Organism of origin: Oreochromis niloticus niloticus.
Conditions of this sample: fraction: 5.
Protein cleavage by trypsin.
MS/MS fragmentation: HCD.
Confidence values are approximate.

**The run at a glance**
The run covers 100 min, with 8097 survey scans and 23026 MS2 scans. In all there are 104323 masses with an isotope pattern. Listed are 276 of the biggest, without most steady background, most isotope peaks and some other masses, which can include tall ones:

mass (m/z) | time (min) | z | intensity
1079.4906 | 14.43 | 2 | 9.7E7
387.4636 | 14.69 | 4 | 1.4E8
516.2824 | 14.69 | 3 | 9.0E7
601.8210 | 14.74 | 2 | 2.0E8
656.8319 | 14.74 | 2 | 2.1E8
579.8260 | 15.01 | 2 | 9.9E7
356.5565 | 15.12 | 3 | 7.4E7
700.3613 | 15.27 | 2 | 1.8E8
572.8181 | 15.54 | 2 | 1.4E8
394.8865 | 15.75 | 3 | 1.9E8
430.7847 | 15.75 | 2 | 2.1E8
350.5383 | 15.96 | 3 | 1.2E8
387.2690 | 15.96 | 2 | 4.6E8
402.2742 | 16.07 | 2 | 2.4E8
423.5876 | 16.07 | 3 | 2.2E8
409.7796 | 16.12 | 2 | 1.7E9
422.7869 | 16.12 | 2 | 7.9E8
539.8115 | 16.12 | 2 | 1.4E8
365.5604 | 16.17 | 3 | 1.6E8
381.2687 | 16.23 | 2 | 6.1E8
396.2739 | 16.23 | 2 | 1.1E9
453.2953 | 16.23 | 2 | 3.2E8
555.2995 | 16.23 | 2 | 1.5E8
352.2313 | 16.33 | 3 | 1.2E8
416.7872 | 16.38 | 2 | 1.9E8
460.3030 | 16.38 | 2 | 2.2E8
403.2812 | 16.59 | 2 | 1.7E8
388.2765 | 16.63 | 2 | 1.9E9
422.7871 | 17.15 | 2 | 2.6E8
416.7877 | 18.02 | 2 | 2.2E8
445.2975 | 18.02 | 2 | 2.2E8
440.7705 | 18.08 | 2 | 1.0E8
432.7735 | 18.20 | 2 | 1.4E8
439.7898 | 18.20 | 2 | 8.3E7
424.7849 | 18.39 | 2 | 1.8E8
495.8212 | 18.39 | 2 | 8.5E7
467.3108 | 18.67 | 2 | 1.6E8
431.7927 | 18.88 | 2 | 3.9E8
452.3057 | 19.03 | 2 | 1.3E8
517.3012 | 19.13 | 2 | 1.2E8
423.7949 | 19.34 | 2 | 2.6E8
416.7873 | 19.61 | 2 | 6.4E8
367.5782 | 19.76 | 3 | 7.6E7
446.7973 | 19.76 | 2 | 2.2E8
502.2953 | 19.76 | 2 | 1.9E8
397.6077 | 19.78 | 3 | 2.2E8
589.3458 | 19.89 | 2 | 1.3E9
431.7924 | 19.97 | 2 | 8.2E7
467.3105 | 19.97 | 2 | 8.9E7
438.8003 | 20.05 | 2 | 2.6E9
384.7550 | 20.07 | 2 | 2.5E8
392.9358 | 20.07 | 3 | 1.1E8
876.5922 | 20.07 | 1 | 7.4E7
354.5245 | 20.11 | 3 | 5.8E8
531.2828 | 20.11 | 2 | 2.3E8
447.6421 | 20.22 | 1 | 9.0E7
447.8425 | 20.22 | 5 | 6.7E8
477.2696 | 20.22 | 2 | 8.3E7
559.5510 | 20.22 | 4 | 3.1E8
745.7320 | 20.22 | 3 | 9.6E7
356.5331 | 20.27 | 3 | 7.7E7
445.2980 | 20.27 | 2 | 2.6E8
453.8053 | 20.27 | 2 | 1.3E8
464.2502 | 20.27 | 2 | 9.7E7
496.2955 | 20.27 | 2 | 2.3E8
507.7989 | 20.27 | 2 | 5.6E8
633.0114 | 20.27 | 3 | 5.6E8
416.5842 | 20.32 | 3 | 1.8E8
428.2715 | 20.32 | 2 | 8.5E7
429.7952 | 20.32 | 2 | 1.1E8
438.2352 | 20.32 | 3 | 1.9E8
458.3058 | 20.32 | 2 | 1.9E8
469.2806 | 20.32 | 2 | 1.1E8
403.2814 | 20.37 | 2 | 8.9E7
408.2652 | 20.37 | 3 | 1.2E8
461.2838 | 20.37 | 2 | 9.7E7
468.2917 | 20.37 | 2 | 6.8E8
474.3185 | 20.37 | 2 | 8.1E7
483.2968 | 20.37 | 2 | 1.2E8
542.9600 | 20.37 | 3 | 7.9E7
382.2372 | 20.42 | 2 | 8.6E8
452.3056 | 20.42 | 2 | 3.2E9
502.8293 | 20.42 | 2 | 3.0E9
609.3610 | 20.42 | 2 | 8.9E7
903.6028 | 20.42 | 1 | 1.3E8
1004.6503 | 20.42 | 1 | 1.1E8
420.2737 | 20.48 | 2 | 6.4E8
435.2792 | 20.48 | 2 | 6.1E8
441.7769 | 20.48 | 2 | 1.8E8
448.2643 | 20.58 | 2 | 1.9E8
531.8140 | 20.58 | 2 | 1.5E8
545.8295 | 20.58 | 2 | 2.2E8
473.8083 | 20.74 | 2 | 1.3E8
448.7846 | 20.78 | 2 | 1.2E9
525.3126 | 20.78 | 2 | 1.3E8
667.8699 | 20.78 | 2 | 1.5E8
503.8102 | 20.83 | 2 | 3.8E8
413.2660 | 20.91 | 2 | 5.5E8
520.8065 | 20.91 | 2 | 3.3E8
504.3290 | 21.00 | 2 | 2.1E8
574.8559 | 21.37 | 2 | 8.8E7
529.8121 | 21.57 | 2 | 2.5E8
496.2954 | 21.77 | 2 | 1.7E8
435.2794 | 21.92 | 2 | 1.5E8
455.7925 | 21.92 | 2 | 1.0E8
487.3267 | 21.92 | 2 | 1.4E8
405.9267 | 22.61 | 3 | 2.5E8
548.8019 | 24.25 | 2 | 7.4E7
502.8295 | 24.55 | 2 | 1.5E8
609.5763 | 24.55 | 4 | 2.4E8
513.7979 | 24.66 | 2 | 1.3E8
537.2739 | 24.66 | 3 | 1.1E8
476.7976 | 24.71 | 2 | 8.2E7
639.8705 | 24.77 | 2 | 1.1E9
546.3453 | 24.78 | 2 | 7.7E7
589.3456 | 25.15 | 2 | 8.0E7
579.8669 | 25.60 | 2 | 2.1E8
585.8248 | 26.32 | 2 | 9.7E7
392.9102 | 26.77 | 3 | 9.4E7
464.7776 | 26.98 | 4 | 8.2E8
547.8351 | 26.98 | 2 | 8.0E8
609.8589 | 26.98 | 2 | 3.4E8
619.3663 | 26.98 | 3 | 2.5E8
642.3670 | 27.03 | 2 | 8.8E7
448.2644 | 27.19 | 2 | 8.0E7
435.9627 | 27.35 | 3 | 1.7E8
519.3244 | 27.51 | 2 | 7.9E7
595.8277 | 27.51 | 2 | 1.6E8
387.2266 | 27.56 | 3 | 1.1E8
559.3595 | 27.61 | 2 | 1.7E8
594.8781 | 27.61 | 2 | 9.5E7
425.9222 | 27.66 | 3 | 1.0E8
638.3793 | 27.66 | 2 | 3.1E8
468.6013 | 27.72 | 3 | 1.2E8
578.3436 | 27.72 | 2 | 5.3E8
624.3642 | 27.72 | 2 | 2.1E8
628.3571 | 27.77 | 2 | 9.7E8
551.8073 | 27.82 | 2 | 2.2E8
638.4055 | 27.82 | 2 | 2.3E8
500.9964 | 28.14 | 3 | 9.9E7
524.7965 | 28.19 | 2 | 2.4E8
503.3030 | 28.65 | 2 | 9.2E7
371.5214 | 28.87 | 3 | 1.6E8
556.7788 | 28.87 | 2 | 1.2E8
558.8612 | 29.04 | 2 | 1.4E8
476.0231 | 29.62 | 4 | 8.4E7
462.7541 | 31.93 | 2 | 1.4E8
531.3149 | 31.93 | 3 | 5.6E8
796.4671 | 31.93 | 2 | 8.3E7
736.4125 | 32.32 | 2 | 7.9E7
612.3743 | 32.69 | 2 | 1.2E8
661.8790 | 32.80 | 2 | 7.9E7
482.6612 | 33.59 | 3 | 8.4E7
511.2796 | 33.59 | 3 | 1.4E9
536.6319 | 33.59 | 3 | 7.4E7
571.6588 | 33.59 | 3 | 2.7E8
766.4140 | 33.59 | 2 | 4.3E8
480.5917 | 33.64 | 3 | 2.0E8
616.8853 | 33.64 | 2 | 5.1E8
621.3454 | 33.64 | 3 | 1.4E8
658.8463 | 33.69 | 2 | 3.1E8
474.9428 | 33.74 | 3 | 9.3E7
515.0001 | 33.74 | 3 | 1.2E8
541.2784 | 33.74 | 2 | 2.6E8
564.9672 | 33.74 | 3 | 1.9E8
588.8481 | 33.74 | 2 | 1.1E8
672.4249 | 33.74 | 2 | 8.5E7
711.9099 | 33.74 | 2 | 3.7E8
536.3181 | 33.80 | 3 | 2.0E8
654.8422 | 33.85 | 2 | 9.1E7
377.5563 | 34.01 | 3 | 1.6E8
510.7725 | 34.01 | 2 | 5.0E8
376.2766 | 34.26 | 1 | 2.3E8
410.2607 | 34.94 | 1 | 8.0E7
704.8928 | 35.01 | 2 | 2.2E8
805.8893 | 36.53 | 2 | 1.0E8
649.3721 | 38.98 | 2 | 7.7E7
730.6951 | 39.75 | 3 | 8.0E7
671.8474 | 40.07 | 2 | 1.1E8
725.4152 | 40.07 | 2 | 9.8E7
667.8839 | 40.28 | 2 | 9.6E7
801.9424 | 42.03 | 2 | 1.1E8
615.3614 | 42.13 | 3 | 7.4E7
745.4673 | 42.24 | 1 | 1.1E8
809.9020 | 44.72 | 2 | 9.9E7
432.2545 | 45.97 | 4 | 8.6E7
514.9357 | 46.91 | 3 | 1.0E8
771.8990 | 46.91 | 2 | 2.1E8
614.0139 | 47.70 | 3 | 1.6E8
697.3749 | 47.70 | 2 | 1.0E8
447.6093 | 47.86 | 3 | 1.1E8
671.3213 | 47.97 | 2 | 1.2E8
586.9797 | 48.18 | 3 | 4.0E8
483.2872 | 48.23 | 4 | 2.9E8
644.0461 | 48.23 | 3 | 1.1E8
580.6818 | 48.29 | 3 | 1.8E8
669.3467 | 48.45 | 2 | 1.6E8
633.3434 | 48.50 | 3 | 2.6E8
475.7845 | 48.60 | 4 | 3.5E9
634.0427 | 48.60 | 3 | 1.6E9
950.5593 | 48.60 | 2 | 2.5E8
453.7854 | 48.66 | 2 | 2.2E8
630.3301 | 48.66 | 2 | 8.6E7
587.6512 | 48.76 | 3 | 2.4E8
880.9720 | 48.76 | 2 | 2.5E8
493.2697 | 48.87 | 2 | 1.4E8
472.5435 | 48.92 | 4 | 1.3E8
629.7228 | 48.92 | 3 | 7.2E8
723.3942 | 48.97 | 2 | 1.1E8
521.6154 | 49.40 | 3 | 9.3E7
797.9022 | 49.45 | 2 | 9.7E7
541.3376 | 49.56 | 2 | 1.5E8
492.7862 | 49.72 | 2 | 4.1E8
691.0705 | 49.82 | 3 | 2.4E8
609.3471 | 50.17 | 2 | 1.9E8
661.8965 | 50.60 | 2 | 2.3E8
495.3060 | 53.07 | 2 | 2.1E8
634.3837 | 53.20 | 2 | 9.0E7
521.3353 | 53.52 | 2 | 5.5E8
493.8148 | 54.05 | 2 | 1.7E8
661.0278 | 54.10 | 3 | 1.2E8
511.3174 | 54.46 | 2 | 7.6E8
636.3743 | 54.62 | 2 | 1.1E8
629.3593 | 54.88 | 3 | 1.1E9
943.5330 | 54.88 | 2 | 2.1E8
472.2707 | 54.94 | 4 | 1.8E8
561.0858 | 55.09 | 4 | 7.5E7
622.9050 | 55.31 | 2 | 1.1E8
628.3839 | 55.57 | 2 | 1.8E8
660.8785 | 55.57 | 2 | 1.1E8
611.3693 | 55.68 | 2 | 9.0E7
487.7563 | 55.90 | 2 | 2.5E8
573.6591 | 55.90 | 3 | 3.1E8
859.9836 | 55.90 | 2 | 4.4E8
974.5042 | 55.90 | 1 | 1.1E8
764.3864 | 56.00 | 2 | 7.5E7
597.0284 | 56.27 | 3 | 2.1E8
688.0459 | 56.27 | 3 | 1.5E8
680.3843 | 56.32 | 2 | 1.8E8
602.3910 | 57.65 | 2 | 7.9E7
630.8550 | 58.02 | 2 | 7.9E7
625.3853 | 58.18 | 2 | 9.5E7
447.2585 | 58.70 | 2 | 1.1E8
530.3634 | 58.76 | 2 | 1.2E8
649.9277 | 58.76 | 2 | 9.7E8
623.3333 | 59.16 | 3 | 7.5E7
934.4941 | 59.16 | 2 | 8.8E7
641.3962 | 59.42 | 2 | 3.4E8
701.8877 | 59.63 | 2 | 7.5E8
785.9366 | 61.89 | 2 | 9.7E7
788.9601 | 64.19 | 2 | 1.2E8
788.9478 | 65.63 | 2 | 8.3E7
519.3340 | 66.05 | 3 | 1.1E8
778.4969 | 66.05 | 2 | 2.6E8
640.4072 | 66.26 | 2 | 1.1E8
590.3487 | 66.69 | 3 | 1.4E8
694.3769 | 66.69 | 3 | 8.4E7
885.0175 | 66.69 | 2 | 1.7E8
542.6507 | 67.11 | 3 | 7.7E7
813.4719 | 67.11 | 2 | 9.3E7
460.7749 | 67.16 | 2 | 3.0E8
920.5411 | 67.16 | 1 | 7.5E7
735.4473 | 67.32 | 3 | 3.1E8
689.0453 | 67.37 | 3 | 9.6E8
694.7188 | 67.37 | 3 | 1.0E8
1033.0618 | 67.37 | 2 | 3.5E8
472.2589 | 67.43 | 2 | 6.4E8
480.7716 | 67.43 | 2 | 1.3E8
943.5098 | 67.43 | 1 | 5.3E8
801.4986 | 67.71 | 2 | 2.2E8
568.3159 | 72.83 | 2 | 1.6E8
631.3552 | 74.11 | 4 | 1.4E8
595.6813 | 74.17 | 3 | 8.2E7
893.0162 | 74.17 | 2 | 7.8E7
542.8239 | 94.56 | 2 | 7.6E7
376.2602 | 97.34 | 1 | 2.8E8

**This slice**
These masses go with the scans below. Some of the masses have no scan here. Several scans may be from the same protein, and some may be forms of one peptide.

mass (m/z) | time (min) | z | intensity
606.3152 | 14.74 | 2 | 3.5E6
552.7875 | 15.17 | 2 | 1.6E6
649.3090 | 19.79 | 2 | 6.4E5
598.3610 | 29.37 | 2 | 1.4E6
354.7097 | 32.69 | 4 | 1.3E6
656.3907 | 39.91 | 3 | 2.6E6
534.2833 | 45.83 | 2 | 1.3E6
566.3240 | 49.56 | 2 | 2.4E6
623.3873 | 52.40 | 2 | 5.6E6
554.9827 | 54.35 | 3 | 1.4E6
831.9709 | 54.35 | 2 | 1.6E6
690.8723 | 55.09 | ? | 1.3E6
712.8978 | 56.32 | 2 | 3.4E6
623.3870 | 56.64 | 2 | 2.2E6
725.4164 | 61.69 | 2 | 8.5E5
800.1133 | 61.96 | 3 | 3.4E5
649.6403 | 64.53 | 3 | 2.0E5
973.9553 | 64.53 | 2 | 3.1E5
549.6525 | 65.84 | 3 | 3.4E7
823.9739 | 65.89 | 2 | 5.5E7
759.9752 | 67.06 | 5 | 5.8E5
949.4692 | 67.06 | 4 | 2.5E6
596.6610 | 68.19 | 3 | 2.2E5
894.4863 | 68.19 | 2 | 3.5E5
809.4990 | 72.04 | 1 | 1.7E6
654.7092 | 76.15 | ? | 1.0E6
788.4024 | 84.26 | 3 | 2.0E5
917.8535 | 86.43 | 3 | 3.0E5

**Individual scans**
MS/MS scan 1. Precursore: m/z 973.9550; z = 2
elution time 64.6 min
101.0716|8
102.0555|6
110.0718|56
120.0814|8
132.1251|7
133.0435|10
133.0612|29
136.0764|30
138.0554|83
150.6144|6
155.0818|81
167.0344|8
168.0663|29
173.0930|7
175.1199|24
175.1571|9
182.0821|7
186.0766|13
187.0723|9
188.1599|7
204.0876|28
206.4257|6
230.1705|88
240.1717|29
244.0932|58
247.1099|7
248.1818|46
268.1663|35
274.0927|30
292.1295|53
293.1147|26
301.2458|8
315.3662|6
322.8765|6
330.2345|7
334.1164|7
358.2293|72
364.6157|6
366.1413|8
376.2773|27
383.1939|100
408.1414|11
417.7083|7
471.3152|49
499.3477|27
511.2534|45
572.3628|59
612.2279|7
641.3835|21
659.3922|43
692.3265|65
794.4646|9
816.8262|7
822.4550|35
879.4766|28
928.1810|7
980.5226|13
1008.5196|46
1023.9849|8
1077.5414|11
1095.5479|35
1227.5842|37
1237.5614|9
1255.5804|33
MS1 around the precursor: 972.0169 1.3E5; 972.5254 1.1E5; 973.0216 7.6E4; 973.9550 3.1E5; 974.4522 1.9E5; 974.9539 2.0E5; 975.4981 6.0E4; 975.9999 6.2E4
Peptide call: (tmt)-QITSYGESC(cam)PGLDQY (firm)
Assigned peaks:
101.0716	Q immonium
102.0555	E immonium
133.0435	C(cam) immonium
136.0764	Y immonium
182.0821	y1
230.1705	whole tag
268.1663	int. PGL
292.1295	y2-H2O
293.1147	y2-NH3
330.2345	a1
358.2293	b1
383.1939	int. PGLD
408.1414	y3-NH3
471.3152	b2
511.2534	int. PGLDQ
572.3628	b3
641.3835	b4-H2O
659.3922	b4
692.3265	y6
794.4646	a5
822.4550	b5
879.4766	b6
980.5226	a7
1008.5196	b7
1077.5414	b8-H2O
1095.5479	b8
1227.5842	a9
1237.5614	b9-H2O
1255.5804	b9

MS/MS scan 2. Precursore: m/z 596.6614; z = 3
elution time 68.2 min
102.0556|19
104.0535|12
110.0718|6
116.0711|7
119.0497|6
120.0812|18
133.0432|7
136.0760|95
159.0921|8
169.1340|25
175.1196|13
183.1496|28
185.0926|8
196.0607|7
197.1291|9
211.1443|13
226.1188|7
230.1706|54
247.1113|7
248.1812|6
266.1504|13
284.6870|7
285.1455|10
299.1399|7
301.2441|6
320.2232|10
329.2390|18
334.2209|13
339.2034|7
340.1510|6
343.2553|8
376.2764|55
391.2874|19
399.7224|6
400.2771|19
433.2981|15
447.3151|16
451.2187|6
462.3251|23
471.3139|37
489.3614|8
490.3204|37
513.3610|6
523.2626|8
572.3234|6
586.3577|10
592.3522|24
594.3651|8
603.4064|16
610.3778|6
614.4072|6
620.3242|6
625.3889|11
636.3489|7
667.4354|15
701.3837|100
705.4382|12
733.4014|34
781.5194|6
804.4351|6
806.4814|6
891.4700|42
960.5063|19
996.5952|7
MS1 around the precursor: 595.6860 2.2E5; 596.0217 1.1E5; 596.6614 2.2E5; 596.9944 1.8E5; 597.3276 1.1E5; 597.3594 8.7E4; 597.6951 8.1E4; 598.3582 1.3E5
Peptide call: (tmt)-VAWDPVSAPIQGYR (firm)
Assigned peaks:
136.0760	Y immonium
159.0921	W immonium
175.1196	y1
230.1706	whole tag
301.2441	a1
329.2390	b1
339.2034	int. PIQ
400.2771	b2
523.2626	y4
586.3577	b3
636.3489	y5
701.3837	b4
733.4014	y6
804.4351	y7
891.4700	y8

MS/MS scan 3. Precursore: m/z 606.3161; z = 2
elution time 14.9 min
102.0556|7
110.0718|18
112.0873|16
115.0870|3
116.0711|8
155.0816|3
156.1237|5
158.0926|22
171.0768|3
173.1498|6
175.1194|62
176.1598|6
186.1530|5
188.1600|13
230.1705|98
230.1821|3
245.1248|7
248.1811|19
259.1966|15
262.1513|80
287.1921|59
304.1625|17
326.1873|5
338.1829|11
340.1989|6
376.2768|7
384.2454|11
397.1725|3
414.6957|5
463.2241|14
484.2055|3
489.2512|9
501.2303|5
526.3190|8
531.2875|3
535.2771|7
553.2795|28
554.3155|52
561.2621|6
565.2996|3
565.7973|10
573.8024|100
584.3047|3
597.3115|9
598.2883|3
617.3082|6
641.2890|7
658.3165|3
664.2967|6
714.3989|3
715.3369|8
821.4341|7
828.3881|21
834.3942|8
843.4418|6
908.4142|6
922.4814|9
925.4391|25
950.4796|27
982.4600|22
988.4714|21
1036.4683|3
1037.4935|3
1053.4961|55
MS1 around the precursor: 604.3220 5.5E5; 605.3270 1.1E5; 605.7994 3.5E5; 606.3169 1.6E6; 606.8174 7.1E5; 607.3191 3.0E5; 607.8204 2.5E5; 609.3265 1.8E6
Peptide call: (tmt)-GPP(ox)GPP(ox)GESR (fair)
Assigned peaks:
102.0556	E immonium
112.0873	R-NH3 immonium
155.0816	int. GP
158.0926	y1-NH3
171.0768	int. P(ox)G
175.1194	y1
230.1705	whole tag
245.1248	y2-NH3
259.1966	a1
262.1513	y2
287.1921	b1
384.2454	b2
397.1725	int. PP(ox)GE
414.6957	y8++
463.2241	y9++
484.2055	int. PP(ox)GES
526.3190	a4
554.3155	b4
561.2621	y5
597.3115	precursor-H2O++
641.2890	y6-NH3
658.3165	y6
715.3369	y7
821.4341	b7
828.3881	y8
908.4142	y9-NH3
922.4814	a8
925.4391	y9
950.4796	b8

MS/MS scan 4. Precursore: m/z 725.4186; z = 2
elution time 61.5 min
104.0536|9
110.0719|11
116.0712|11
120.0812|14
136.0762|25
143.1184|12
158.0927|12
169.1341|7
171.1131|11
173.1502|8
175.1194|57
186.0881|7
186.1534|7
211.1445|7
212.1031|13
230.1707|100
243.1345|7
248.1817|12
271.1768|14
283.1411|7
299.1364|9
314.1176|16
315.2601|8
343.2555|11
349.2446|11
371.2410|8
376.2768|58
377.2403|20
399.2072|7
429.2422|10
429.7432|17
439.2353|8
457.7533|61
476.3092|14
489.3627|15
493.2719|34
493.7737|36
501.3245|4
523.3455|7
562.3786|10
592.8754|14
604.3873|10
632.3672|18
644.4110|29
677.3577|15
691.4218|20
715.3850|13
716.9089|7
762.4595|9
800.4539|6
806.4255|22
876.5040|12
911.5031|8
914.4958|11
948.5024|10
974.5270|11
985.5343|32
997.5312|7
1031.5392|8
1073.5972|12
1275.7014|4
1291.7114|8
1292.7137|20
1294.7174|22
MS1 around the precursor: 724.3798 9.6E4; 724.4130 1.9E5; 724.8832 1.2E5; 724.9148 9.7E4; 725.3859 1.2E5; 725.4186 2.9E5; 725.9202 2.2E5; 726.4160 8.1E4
Peptide call: (tmt)-FVTNDAATILR (firm)
Assigned peaks:
120.0812	F immonium
158.0927	y1-NH3
175.1194	y1
230.1707	whole tag
271.1768	y2-NH3
349.2446	a1
377.2403	b1
476.3092	b2
644.4110	y6
716.9089	precursor-NH3++
806.4255	b5
948.5024	b7
974.5270	y9
1031.5392	b8-H2O
1073.5972	y10

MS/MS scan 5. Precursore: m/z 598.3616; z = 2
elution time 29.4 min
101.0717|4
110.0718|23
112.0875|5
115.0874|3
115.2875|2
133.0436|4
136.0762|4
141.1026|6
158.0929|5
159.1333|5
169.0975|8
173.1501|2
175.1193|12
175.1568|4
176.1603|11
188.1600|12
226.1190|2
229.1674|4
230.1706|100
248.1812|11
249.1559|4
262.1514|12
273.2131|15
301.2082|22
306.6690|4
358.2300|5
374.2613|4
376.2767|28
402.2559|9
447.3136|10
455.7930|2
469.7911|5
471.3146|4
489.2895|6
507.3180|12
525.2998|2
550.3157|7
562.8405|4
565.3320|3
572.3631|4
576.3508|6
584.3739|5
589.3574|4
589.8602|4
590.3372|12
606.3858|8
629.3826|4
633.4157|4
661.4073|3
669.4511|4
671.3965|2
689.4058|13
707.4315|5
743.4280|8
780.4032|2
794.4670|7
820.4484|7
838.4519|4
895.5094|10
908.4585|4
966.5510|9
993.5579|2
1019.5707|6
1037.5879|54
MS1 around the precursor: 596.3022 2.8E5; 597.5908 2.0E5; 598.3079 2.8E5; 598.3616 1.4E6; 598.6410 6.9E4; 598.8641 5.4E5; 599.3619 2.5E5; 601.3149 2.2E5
Peptide call: (tmt)-ATSTVMK(tmt) (firm)
Assigned peaks:
230.1706	whole tag
273.2131	a1
301.2082	b1
374.2613	a2
376.2767	y1
402.2559	b2
489.2895	b3
507.3180	y2
589.3574	precursor-H2O++
589.8602	precursor-H2O++ 13C
590.3372	b4
606.3858	y3
661.4073	a5
671.3965	b5-H2O
689.4058	b5
707.4315	y4
794.4670	y5
820.4484	b6
895.5094	y6

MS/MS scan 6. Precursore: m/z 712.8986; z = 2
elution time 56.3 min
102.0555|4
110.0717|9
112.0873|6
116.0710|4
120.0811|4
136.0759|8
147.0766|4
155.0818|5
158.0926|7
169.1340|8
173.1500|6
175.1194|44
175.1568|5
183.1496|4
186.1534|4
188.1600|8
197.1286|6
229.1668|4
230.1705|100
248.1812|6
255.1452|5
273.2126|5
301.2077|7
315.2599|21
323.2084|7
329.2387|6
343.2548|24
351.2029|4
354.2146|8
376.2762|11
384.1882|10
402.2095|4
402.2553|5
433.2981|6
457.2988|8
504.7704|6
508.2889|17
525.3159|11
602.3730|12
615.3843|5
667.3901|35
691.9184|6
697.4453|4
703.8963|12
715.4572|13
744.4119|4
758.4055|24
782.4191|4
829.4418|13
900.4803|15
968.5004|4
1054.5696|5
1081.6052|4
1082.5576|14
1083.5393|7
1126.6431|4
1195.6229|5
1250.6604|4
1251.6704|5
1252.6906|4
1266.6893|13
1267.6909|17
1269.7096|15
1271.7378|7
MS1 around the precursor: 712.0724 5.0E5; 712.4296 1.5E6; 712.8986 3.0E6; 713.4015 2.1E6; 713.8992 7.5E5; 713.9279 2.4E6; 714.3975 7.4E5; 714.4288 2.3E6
Peptide call: (tmt)-LNWDAAPGPVR (firm)
Assigned peaks:
112.0873	R-NH3 immonium
155.0818	int. PG
158.0926	y1-NH3
169.1340	int. PV-CO
175.1194	y1
197.1286	int. PV
230.1705	whole tag
315.2599	a1
343.2548	b1
351.2029	int. PGPV
354.2146	y3-NH3
457.2988	b2
508.2889	y5-NH3
525.3159	y5
615.3843	a3
667.3901	y7
703.8963	precursor-H2O++
758.4055	b4
782.4191	y8
829.4418	b5
900.4803	b6
968.5004	y9

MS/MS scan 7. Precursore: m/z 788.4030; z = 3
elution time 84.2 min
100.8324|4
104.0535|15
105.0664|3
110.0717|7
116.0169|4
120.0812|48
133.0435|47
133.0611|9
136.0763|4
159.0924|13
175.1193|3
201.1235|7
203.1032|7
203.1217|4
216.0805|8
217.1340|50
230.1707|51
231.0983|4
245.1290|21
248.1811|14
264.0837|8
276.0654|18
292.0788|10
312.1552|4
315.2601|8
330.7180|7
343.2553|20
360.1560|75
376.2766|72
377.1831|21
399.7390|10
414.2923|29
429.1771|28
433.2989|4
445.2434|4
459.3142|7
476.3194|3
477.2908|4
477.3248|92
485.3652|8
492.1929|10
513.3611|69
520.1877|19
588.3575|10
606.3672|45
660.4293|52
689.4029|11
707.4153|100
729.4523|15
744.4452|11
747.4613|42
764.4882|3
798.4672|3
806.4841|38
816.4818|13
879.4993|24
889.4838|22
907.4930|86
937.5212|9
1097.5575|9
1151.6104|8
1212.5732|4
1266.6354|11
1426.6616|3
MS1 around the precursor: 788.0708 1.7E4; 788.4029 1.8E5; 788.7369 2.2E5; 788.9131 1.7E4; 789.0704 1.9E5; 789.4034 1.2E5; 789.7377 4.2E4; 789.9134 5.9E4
Peptide call: (tmt)-IAVFSC(cam)PFDC(cam)MVTETK(tmt) (firm)
Assigned peaks:
104.0535	M immonium
120.0812	F immonium
133.0435	C(cam) immonium
201.1235	int. VT
203.1032	int. TE-CO
217.1340	int. PF-CO
230.1707	whole tag
231.0983	int. TE
245.1290	int. PF
264.0837	int. C(cam)M-CO
276.0654	int. DC(cam)
292.0788	int. C(cam)M
315.2601	a1
343.2553	b1
360.1560	int. PFD
376.2766	y1
414.2923	b2
459.3142	y2-H2O
477.3248	y2
485.3652	a3
492.1929	int. FSC(cam)P
513.3611	b3
520.1877	int. C(cam)PFD
588.3575	y3-H2O
606.3672	y3
660.4293	b4
689.4029	y4-H2O
707.4153	y4
729.4523	b5-H2O
747.4613	b5
806.4841	y5
879.4993	a6
889.4838	b6-H2O
907.4930	b6
937.5212	y6
1097.5575	y7
1151.6104	b8
1212.5732	y8
1266.6354	b9
1426.6616	b10

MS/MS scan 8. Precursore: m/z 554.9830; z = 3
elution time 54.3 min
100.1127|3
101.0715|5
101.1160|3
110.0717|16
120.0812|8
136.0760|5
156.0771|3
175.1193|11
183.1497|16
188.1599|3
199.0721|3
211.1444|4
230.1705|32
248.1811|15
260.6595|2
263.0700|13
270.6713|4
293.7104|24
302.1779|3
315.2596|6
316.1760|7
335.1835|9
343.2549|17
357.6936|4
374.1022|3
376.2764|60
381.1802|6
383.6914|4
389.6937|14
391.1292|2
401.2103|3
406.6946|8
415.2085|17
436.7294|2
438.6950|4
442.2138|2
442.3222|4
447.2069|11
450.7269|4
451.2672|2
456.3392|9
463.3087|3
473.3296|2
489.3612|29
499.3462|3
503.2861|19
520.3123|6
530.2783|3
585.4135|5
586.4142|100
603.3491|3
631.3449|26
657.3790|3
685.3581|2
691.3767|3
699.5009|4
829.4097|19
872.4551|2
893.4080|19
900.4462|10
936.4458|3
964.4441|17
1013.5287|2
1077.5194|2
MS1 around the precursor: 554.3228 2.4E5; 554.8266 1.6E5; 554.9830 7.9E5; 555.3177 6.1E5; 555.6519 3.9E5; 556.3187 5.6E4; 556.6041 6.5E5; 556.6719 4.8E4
Peptide call: (tmt)-IC(cam)QM(ox)DAIPLK(tmt) (firm)
Assigned peaks:
101.0715	Q immonium
183.1497	int. IP-CO
211.1444	int. IP
230.1705	whole tag
263.0700	int. M(ox)D
293.7104	y3++
315.2596	a1
343.2549	b1
376.2764	y1
391.1292	int. QM(ox)D
489.3612	y2
503.2861	b2
586.4142	y3
603.3491	a3
631.3449	b3
699.5009	y4
829.4097	b5-CH4SO
893.4080	b5
900.4462	b6-CH4SO
936.4458	a6
964.4441	b6
1013.5287	b7-CH4SO
1077.5194	b7

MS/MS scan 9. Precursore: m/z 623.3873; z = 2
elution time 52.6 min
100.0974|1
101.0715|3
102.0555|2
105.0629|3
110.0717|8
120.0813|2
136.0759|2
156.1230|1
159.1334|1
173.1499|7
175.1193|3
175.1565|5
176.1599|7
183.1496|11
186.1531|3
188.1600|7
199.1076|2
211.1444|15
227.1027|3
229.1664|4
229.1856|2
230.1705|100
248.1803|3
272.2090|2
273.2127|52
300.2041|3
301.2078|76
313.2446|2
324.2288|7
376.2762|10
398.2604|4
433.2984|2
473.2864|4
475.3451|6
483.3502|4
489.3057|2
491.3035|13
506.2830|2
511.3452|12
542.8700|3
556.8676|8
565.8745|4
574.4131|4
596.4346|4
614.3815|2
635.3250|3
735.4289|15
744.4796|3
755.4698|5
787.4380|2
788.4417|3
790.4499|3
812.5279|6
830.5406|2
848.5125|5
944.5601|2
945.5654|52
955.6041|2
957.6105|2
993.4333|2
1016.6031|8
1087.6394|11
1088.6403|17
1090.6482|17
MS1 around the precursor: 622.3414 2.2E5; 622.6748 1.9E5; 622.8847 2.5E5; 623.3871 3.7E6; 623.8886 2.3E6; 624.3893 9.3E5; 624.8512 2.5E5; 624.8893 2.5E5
Peptide call: (tmt)-APLIMK(tmt)D (tentative)
Assigned peaks:
183.1496	int. PL-CO
211.1444	int. PL
230.1705	whole tag
273.2127	a1
301.2078	b1
324.2288	int. PLI
398.2604	b2
473.2864	y6++
483.3502	a3
489.3057	int. MK(tmt)
491.3035	y2
511.3452	b3
556.8676	b6++
614.3815	precursor-H2O++
735.4289	y4
755.4698	b5
812.5279	int. PLIMK(tmt)
848.5125	y5
945.5654	y6

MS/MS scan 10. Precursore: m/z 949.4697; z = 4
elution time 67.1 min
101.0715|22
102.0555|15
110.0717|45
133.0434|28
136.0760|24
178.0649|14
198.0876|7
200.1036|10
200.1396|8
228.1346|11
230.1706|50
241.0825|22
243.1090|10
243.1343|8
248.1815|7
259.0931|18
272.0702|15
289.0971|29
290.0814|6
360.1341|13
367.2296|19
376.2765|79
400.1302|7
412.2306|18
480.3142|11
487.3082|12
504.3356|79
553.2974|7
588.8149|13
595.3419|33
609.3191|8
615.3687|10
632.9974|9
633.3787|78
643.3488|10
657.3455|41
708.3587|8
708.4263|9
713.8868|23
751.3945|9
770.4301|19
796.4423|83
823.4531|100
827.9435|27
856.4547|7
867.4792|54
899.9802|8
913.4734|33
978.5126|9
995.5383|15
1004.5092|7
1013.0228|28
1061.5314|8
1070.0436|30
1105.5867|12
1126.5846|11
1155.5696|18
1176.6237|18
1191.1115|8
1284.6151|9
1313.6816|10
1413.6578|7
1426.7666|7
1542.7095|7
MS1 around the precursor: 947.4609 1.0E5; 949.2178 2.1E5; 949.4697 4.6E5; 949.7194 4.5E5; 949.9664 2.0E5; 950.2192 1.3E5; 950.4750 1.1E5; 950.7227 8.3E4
Peptide call: (tmt)-HIDIDPANAHILDGNAQNLEEEC(cam)QAYEQK(tmt) isolated at M+1 (firm)
Assigned peaks:
101.0715	Q immonium
102.0555	E immonium
110.0717	H immonium
133.0434	C(cam) immonium
136.0760	Y immonium
200.1036	int. AQ
200.1396	int. NL-CO
228.1346	int. NL
230.1706	whole tag
241.0825	int. EE-H2O
243.1090	int. QN
243.1343	int. LE
259.0931	int. EE
272.0702	int. EC(cam)-H2O
289.0971	int. C(cam)Q
290.0814	int. EC(cam)
360.1341	int. C(cam)QA
367.2296	b1
376.2765	y1
412.2306	b5++
480.3142	b2
487.3082	y2-NH3
504.3356	y2
553.2974	b8++
588.8149	b9++
595.3419	b3
609.3191	b15+++
615.3687	y3-H2O
632.9974	b16+++
633.3787	y3
657.3455	b10++
708.4263	b4
713.8868	b11++
751.3945	b19+++
770.4301	b12++
796.4423	y4
823.4531	b5
827.9435	b13++
856.4547	b14++
867.4792	y5
913.4734	b15++
978.5126	y6-NH3
995.5383	y6
1004.5092	b17-NH3++
1013.0228	b17++
1061.5314	b18-NH3++
1070.0436	b18++
1105.5867	b8
1126.5846	b19++
1155.5696	y7
1176.6237	b9
1191.1115	b20++
1284.6151	y8
1313.6816	b10
1413.6578	y9
1426.7666	b11
1542.7095	y10

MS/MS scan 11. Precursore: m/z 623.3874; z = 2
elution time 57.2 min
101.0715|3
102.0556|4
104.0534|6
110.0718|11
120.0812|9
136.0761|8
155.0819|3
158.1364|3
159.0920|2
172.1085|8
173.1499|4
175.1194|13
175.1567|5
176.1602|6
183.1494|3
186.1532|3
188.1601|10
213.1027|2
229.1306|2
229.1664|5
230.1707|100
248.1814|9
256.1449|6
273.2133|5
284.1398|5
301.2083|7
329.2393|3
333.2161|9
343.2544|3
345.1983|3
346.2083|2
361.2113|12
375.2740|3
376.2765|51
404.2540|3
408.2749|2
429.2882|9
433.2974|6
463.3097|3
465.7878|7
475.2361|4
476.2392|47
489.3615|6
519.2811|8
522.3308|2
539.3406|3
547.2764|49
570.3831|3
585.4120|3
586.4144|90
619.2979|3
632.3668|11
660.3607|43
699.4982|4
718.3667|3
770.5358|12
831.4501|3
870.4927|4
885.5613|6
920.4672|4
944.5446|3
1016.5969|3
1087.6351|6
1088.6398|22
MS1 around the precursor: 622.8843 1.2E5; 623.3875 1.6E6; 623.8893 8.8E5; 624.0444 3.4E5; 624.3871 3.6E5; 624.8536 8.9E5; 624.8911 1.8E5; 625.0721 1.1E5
Relative to scan 8, this peptide measures about 417.17 Da lighter. The peaks in common include scan 8's y1, y2, y3 and y4. Moved by the same mass: scan 8's b5 to 476.2392 (b2 here), b6 to 547.2764 (b3 here), b7 to 660.3607 (b4 here).
Peptide call: (tmt)-MDAIPLK(tmt) (firm)
Assigned peaks:
104.0534	M immonium
230.1707	whole tag
333.2161	a1
361.2113	b1
376.2765	y1
476.2392	b2
489.3615	y2
519.2811	a3
547.2764	b3
586.4144	y3
632.3668	a4
660.3607	b4
699.4982	y4
770.5358	y5
870.4927	b6
885.5613	y6

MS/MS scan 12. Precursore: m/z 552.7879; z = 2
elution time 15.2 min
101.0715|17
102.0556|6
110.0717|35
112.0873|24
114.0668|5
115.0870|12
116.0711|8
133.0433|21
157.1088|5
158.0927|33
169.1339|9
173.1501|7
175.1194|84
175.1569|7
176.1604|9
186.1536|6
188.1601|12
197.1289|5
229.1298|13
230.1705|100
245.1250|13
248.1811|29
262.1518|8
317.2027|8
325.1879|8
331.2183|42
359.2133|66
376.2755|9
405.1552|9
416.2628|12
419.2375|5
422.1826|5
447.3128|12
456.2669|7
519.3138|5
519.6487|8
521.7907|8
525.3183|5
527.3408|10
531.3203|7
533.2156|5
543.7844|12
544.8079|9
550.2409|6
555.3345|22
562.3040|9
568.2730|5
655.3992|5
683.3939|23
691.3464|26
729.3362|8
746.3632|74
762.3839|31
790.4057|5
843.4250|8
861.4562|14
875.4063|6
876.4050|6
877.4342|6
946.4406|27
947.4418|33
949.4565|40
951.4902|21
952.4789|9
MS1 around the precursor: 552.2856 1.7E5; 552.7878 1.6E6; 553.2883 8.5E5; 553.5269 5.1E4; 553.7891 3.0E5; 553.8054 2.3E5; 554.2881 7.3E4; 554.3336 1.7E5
Peptide call: (tmt)-EPVQC(cam)SR (firm)
Assigned peaks:
101.0715	Q immonium
102.0556	E immonium
112.0873	R-NH3 immonium
133.0433	C(cam) immonium
157.1088	y1-H2O
158.0927	y1-NH3
175.1194	y1
230.1705	whole tag
245.1250	y2-NH3
262.1518	y2
325.1879	int. PVQ
331.2183	a1
359.2133	b1
405.1552	y3-NH3
422.1826	y3
456.2669	b2
527.3408	a3
533.2156	y4-NH3
543.7844	precursor-H2O++
550.2409	y4
555.3345	b3
655.3992	a4
683.3939	b4
729.3362	y6-NH3
746.3632	y6
843.4250	b5

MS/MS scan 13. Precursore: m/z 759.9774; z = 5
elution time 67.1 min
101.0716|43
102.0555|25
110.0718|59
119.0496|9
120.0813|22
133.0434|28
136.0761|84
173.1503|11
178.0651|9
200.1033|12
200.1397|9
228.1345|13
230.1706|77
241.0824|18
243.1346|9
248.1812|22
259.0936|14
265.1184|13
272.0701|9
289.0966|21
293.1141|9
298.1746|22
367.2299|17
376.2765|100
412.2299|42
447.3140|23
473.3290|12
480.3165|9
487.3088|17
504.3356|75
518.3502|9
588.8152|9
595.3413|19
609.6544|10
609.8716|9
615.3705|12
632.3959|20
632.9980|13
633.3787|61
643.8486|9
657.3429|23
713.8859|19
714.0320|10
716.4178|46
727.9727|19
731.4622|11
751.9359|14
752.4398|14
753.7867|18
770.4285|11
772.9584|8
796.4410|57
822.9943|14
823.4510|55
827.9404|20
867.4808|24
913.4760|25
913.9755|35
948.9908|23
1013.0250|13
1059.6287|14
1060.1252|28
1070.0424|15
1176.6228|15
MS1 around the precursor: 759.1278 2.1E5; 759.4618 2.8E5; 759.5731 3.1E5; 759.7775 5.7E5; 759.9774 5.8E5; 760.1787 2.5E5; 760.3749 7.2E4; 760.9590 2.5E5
Peptide call: (tmt)-HIDIDPANAHILDGNAQNLEEEC(cam)QAYEQK(tmt) isolated at M+2 (good)
Assigned peaks:
101.0716	Q immonium
102.0555	E immonium
110.0718	H immonium
133.0434	C(cam) immonium
136.0761	Y immonium
200.1033	int. AQ
200.1397	int. NL-CO
228.1345	int. NL
230.1706	whole tag
241.0824	int. EE-H2O
243.1346	int. LE
259.0936	int. EE
265.1184	int. YE-CO
289.0966	int. C(cam)Q
293.1141	int. YE
298.1746	b3++
367.2299	b1
376.2765	y1
412.2299	b5++
480.3165	b2
487.3088	y2-NH3
504.3356	y2
588.8152	b9++
595.3413	b3
615.3705	y3-H2O
632.9980	b16+++
633.3787	y3
657.3429	b10++
713.8859	b11++
770.4285	b12++
796.4410	y4
823.4510	b5
827.9404	b13++
867.4808	y5
913.4760	b15++
913.9755	b15++ 13C
948.9908	b16++
1013.0250	b17++
1070.0424	b18++
1176.6228	b9

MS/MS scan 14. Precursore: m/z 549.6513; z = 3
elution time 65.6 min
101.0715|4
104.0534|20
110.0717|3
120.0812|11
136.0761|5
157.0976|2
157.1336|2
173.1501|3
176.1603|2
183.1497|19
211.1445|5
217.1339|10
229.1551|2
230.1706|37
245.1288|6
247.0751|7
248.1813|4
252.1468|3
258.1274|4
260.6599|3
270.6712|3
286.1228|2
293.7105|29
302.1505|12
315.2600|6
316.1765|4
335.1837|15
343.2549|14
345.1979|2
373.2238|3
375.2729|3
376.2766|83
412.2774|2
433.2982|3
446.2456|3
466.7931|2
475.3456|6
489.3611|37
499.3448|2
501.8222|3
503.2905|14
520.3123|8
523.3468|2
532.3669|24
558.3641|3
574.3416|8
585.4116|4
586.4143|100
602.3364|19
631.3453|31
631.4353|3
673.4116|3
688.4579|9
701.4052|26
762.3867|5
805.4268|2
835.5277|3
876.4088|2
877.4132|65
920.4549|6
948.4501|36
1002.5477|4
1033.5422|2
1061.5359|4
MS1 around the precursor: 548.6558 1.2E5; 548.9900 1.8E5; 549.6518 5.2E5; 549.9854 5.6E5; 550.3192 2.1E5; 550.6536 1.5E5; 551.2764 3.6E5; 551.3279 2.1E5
Compared with scan 8, this peptide measures about 16.00 Da lighter. Recurring here: that scan's b1, b2, b3, y1, y2, y3 and y3++. Moved by the same mass: that scan's b5 to 877.4132, b6 to 948.4501, b7 to 1061.5359.
Peptide call: (tmt)-IC(cam)QMDAIPLK(tmt) (firm)
Assigned peaks:
101.0715	Q immonium
104.0534	M immonium
183.1497	int. IP-CO
211.1445	int. IP
230.1706	whole tag
247.0751	int. MD
293.7105	y3++
315.2600	a1
343.2549	b1
376.2766	y1
489.3611	y2
503.2905	b2
586.4143	y3
631.3453	b3
762.3867	b4
877.4132	b5
920.4549	a6
948.4501	b6
1033.5422	a7
1061.5359	b7

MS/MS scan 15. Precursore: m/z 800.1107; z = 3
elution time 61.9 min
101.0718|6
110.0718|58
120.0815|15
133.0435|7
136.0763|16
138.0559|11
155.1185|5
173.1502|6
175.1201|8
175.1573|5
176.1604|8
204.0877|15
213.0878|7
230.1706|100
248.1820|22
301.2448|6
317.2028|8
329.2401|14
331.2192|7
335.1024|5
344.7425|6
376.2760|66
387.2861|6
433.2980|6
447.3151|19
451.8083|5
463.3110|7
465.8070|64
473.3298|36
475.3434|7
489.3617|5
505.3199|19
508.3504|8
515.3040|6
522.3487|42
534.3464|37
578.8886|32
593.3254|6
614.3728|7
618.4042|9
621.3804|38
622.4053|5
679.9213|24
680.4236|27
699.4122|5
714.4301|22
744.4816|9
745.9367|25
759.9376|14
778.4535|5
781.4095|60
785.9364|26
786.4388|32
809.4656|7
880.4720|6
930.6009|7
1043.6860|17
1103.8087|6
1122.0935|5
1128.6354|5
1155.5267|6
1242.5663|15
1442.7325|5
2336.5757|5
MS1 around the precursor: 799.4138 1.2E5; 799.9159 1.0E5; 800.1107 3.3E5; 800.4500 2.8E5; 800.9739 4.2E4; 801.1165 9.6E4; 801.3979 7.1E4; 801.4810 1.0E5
Peptide call: (tmt)-K(tmt)TLEILSDC(cam)VC(cam)SSAK(tmt) (good)
Assigned peaks:
133.0435	C(cam) immonium
230.1706	whole tag
335.1024	int. C(cam)SS
344.7425	b2++
376.2760	y1
447.3151	y2
465.8070	b4++
522.3487	b5++
534.3464	y3
578.8886	b6++
621.3804	y4
622.4053	b7++
679.9213	b8++
680.4236	b8++ 13C
759.9376	b9++
781.4095	y5
809.4656	b10++
880.4720	y6
930.6009	b4
1043.6860	b5
1155.5267	y8
1242.5663	y9

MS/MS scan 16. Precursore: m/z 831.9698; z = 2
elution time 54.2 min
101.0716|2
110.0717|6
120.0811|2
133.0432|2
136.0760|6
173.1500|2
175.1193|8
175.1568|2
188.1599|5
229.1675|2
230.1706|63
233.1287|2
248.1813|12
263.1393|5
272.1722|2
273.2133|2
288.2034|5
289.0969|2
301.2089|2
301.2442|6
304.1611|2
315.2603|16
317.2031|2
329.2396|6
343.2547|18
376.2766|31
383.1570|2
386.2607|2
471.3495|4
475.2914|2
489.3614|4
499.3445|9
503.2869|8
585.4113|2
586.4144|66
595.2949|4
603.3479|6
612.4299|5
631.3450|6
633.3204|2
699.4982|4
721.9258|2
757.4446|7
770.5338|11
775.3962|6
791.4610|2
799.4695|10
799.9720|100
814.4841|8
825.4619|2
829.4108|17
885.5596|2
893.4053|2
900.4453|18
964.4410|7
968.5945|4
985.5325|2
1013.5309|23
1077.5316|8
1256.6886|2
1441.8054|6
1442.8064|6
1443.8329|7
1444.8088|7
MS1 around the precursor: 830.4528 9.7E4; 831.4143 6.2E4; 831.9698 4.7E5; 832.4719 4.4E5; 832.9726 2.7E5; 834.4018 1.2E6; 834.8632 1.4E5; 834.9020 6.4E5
Same neutral mass as scan 8, in a different charge state and at about the same time. The peaks in common include scan 8's b3, b5, b6, b7, y1, y2, y3 and y4.
Peptide call: (tmt)-IC(cam)QM(ox)DAIPLK(tmt) (firm)
Assigned peaks:
101.0716	Q immonium
133.0432	C(cam) immonium
230.1706	whole tag
315.2603	a1
343.2547	b1
376.2766	y1
471.3495	y2-H2O
475.2914	a2
489.3614	y2
503.2869	b2
586.4144	y3
603.3479	a3
631.3450	b3
699.4982	y4
770.5338	y5
799.9720	precursor-CH4SO++
829.4108	b5-CH4SO
885.5596	y6
893.4053	b5
900.4453	b6-CH4SO
964.4410	b6
968.5945	y7-CH4SO
1013.5309	b7-CH4SO
1077.5316	b7
1256.6886	y9-CH4SO

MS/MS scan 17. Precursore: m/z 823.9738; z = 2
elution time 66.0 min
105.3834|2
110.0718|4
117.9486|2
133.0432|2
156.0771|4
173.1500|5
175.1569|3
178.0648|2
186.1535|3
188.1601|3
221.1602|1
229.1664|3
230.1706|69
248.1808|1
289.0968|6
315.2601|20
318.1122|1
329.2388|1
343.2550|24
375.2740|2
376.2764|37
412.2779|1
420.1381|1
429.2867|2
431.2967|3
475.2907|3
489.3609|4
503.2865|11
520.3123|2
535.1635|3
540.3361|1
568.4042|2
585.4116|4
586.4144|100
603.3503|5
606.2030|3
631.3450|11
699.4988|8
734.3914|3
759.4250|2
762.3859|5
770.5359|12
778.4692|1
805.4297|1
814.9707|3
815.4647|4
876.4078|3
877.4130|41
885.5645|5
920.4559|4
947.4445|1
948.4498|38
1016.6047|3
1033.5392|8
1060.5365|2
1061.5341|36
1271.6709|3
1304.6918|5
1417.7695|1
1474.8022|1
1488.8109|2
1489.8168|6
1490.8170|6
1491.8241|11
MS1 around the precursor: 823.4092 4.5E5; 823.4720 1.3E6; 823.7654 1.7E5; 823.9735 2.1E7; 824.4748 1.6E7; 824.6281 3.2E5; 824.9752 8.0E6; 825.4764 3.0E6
The same neutral mass as scan 14, in a different charge state and at about the same time. The peaks in common include scan 14's b3, b4, b5, b6, b7, y1, y2 and y3.
Peptide call: (tmt)-IC(cam)QMDAIPLK(tmt) (firm)
Assigned peaks:
133.0432	C(cam) immonium
230.1706	whole tag
289.0968	int. C(cam)Q
315.2601	a1
318.1122	int. MDA
343.2550	b1
376.2764	y1
420.1381	int. C(cam)QM
475.2907	a2
489.3609	y2
503.2865	b2
535.1635	int. C(cam)QMD
568.4042	y3-H2O
586.4144	y3
603.3503	a3
631.3450	b3
699.4988	y4
734.3914	a4
762.3859	b4
770.5359	y5
814.9707	precursor-H2O++
815.4647	precursor-NH3++
877.4130	b5
885.5645	y6
920.4559	a6
948.4498	b6
1016.6047	y7
1033.5392	a7
1061.5341	b7
1271.6709	b9
1304.6918	y9

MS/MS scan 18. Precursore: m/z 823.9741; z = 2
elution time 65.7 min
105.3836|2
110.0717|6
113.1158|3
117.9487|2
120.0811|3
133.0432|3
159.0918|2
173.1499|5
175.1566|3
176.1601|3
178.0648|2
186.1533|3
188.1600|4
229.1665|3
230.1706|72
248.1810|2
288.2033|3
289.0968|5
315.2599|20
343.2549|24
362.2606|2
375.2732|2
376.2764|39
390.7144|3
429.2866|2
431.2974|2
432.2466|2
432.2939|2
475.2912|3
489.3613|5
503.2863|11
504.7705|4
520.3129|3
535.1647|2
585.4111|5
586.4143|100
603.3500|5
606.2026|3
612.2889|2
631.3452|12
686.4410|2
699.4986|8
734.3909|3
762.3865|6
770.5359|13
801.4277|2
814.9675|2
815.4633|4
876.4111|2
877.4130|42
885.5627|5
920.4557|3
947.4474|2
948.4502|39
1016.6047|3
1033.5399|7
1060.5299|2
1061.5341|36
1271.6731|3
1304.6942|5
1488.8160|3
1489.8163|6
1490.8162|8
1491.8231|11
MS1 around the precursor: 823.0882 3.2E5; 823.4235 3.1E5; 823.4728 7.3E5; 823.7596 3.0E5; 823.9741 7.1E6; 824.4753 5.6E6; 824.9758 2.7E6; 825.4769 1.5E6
Same precursor as scan 17 and at about the same time. Recurring here: that scan's y1, y2, y3, y4, y5, y6, y7 and y9.
Peptide call: (tmt)-IC(cam)QMDAIPLK(tmt) (firm)
Assigned peaks:
133.0432	C(cam) immonium
230.1706	whole tag
289.0968	int. C(cam)Q
315.2599	a1
343.2549	b1
376.2764	y1
475.2912	a2
489.3613	y2
503.2863	b2
535.1647	int. C(cam)QMD
586.4143	y3
603.3500	a3
631.3452	b3
699.4986	y4
734.3909	a4
762.3865	b4
770.5359	y5
814.9675	precursor-H2O++
815.4633	precursor-NH3++
877.4130	b5
885.5627	y6
920.4557	a6
948.4502	b6
1016.6047	y7
1033.5399	a7
1061.5341	b7
1271.6731	b9
1304.6942	y9

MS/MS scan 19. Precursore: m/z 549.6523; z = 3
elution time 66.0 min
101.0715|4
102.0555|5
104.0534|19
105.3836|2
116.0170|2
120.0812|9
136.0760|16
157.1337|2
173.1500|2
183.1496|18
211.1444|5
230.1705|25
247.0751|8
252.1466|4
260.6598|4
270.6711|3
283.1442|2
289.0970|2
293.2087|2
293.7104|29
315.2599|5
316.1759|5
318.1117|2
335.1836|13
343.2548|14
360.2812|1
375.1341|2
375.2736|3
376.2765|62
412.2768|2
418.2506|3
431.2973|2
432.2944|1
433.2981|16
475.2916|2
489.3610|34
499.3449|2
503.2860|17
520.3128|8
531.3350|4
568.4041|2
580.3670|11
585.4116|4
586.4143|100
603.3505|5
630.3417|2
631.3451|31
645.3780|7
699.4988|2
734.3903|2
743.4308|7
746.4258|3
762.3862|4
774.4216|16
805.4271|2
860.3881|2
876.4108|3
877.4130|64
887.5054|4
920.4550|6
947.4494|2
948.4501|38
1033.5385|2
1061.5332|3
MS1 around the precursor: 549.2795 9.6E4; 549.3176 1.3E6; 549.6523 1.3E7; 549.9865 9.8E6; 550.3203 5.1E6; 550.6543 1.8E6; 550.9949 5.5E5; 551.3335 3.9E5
Same neutral mass as scan 18, in a different charge state and at about the same time. Shared peaks include that scan's b4, b5, b6, b7, y1, y2, y3 and y4.
Peptide call: (tmt)-IC(cam)QMDAIPLK(tmt) (firm)
Assigned peaks:
101.0715	Q immonium
104.0534	M immonium
183.1496	int. IP-CO
211.1444	int. IP
230.1705	whole tag
247.0751	int. MD
289.0970	int. C(cam)Q
293.7104	y3++
315.2599	a1
318.1117	int. MDA
343.2548	b1
375.1341	int. QMD
376.2765	y1
475.2916	a2
489.3610	y2
503.2860	b2
568.4041	y3-H2O
586.4143	y3
603.3505	a3
631.3451	b3
699.4988	y4
734.3903	a4
762.3862	b4
860.3881	b5-NH3
877.4130	b5
920.4550	a6
948.4501	b6
1033.5385	a7
1061.5332	b7

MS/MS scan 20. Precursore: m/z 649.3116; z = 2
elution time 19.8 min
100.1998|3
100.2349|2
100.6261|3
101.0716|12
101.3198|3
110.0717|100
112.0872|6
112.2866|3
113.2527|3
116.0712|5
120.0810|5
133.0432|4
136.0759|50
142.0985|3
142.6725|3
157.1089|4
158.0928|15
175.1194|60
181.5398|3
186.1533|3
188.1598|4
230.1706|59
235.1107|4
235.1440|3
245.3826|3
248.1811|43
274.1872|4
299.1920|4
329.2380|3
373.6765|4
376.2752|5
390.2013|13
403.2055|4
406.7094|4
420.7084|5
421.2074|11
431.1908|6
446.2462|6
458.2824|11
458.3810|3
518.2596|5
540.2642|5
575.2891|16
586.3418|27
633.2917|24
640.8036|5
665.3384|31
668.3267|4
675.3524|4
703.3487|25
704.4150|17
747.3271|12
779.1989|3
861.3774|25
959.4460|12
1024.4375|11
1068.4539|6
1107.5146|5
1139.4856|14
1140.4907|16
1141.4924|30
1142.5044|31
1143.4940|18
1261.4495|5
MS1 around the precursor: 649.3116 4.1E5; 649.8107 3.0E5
Peptide call: (tmt)-C(cam)QDNNYVR (firm)
Assigned peaks:
101.0716	Q immonium
112.0872	R-NH3 immonium
133.0432	C(cam) immonium
136.0759	Y immonium
157.1089	y1-H2O
158.0928	y1-NH3
175.1194	y1
230.1706	whole tag
274.1872	y2
390.2013	b1
518.2596	b2
633.2917	b3
640.8036	precursor-NH3++
665.3384	y5
747.3271	b4
861.3774	b5
1024.4375	b6
Likely also present: (tmt)-TDEQHFGAYQHNGGR [z=3] - y4 403.2055, b2 446.2462, y5 540.2642, b3 575.2891, y6 668.3267, b4 703.3487, y9 959.4460

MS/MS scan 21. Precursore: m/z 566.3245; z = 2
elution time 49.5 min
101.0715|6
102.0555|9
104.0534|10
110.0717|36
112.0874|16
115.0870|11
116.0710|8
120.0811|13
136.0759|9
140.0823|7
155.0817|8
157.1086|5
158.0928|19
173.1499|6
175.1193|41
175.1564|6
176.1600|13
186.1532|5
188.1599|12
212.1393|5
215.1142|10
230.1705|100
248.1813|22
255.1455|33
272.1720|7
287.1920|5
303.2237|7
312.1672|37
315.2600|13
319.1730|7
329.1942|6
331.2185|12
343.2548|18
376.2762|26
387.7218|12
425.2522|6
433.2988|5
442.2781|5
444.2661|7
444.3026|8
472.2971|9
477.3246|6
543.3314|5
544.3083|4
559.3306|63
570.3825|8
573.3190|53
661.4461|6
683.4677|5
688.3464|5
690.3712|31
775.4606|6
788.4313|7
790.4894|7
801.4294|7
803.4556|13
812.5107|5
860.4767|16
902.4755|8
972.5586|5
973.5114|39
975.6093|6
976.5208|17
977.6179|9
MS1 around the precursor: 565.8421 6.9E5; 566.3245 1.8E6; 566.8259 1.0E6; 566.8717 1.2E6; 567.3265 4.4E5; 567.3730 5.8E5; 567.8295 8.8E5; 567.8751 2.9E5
Peptide call: (tmt)-TIDMLGPR (firm)
Assigned peaks:
104.0534	M immonium
112.0874	R-NH3 immonium
155.0817	int. GP
157.1086	y1-H2O
158.0928	y1-NH3
175.1193	y1
230.1705	whole tag
255.1455	y2-NH3
272.1720	y2
303.2237	a1
312.1672	y3-NH3
329.1942	y3
331.2185	b1
425.2522	y4-NH3
442.2781	y4
444.3026	b2
559.3306	b3
573.3190	y5
688.3464	y6
690.3712	b4
775.4606	a5
801.4294	y7
803.4556	b5
860.4767	b6

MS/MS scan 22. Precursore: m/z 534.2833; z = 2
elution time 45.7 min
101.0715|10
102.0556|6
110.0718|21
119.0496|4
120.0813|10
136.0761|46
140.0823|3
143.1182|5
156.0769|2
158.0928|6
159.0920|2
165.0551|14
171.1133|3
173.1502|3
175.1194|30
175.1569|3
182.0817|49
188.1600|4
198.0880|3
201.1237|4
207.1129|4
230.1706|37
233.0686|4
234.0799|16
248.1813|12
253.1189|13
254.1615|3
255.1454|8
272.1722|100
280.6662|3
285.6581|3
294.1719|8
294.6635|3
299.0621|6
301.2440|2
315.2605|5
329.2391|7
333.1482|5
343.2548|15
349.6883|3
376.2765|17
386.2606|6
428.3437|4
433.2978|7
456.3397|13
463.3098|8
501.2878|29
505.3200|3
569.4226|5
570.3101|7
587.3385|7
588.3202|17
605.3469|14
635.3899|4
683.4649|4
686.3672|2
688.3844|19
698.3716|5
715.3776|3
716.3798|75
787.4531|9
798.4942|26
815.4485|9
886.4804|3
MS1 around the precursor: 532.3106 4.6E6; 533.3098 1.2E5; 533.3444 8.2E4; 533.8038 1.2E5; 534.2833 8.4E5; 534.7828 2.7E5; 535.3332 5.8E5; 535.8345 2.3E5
Peptide call: (tmt)-VGDSQVAY (firm)
Assigned peaks:
101.0715	Q immonium
136.0761	Y immonium
182.0817	y1
230.1706	whole tag
253.1189	y2
301.2440	a1
329.2391	b1
386.2606	b2
501.2878	b3
570.3101	b4-H2O
588.3202	b4
688.3844	a5
698.3716	b5-H2O
716.3798	b5
787.4531	a6
815.4485	b6
886.4804	b7

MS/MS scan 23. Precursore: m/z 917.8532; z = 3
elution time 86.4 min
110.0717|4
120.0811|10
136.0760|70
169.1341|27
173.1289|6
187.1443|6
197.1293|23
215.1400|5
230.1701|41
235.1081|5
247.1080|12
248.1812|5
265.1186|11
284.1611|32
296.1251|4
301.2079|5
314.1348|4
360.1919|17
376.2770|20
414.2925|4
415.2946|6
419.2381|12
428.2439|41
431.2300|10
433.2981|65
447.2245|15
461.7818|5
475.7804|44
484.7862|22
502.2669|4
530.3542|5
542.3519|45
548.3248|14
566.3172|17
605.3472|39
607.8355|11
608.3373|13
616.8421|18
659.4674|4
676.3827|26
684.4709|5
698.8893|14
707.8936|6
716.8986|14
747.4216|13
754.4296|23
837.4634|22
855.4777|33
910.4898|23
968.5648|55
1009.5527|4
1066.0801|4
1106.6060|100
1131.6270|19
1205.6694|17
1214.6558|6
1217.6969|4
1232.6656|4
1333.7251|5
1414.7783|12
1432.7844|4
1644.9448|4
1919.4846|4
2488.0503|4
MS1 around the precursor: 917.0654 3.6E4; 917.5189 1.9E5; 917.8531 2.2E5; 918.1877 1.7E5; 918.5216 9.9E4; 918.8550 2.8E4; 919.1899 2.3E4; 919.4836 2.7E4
Peptide call: (tmt)-ALQPDTLYTVTLVPVYAAGDGK(tmt) isolated at M+1 (firm)
Assigned peaks:
136.0760	Y immonium
169.1341	int. VP-CO
187.1443	int. TL-CO
197.1293	int. VP
215.1400	int. TL
230.1701	whole tag
235.1081	int. YA
247.1080	int. YT-H2O
265.1186	int. YT
296.1251	int. PDT-H2O
301.2079	b1
314.1348	int. PDT
360.1919	int. PVY
376.2770	y1
414.2925	b2
431.2300	int. PVYA
433.2981	y2
502.2669	int. PVYAA
542.3519	b3
548.3248	y3
605.3472	y4
676.3827	y5
747.4216	y6
754.4296	b5
837.4634	b6-H2O
855.4777	b6
910.4898	y7
968.5648	b7
1009.5527	y8
1106.6060	y9
1131.6270	b8
1205.6694	y10
1214.6558	b9-H2O
1232.6656	b9
1414.7783	b11-H2O
1432.7844	b11
1644.9448	b13

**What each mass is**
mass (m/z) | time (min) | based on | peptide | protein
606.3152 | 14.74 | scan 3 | (tmt)-GPP(ox)GPP(ox)GESR (uncertain) | col12a1b, if the peptide is right
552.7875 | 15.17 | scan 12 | (tmt)-EPVQC(cam)SR | PARK7
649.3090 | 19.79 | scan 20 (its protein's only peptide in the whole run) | (tmt)-C(cam)QDNNYVR | MPEG1 (rests on one peptide)
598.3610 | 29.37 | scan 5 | (tmt)-ATSTVMK(tmt) | col12a1b
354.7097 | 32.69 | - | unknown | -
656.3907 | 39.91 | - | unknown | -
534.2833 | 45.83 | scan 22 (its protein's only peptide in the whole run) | (tmt)-VGDSQVAY | MYL1 (rests on one peptide)
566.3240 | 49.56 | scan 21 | (tmt)-TIDMLGPR | col12a1b
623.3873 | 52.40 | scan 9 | (tmt)-APLIMK(tmt)D (only a guess) | PARK7, if the peptide is right
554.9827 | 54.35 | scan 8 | (tmt)-IC(cam)QM(ox)DAIPLK(tmt) | C-type lectin domain containing 1 (A0A669D468)
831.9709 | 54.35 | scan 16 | (tmt)-IC(cam)QM(ox)DAIPLK(tmt) | C-type lectin domain containing 1 (A0A669D468)
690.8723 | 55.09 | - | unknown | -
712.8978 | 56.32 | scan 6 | (tmt)-LNWDAAPGPVR | col12a1b
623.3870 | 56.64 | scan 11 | (tmt)-MDAIPLK(tmt) | C-type lectin domain containing 1 (A0A669D468)
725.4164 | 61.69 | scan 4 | (tmt)-FVTNDAATILR | CCT8
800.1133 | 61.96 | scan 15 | (tmt)-K(tmt)TLEILSDC(cam)VC(cam)SSAK(tmt) | CCT8
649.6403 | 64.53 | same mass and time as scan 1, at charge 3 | (tmt)-QITSYGESC(cam)PGLDQY | CCT8
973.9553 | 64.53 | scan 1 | (tmt)-QITSYGESC(cam)PGLDQY | CCT8
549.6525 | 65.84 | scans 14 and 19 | (tmt)-IC(cam)QMDAIPLK(tmt) | C-type lectin domain containing 1 (A0A669D468)
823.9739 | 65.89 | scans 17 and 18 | (tmt)-IC(cam)QMDAIPLK(tmt) | C-type lectin domain containing 1 (A0A669D468)
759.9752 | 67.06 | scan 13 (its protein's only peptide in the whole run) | (tmt)-HIDIDPANAHILDGNAQNLEEEC(cam)QAYEQK(tmt) isolated at M+2 | gnpda2 (rests on one peptide)
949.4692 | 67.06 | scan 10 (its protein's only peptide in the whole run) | (tmt)-HIDIDPANAHILDGNAQNLEEEC(cam)QAYEQK(tmt) isolated at M+1 | gnpda2 (rests on one peptide)
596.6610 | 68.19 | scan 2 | (tmt)-VAWDPVSAPIQGYR | col12a1b
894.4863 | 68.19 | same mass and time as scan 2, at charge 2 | (tmt)-VAWDPVSAPIQGYR | col12a1b
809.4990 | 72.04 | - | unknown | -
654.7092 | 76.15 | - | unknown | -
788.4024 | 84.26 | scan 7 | (tmt)-IAVFSC(cam)PFDC(cam)MVTETK(tmt) | CCT8
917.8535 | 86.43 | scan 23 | (tmt)-ALQPDTLYTVTLVPVYAAGDGK(tmt) isolated at M+1 | col12a1b

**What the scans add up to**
- Scans 1, 4, 7 and 15: 4 peptides of T-complex protein 1 subunit theta (CCT8, I3JB44). These scans cover residues 64-74, 138-152, 239-254 and 422-436 of its 558 residues.
- Scans 2, 5, 6, 21 and 23: 5 peptides of Collagen alpha-1(XII) chain (col12a1b, A0A669DHB9). These scans cover residues 970-976, 1511-1521, 1826-1847, 2577-2584 and 2598-2611 of its 3442 residues. Scan 3 may belong here too.
- Scans 8, 11, 14, 16, 17, 18 and 19: 2 peptides of C-type lectin domain containing 1 (LOC100691737, A0A669D468). These scans cover residues 205-214 of its 214 residues.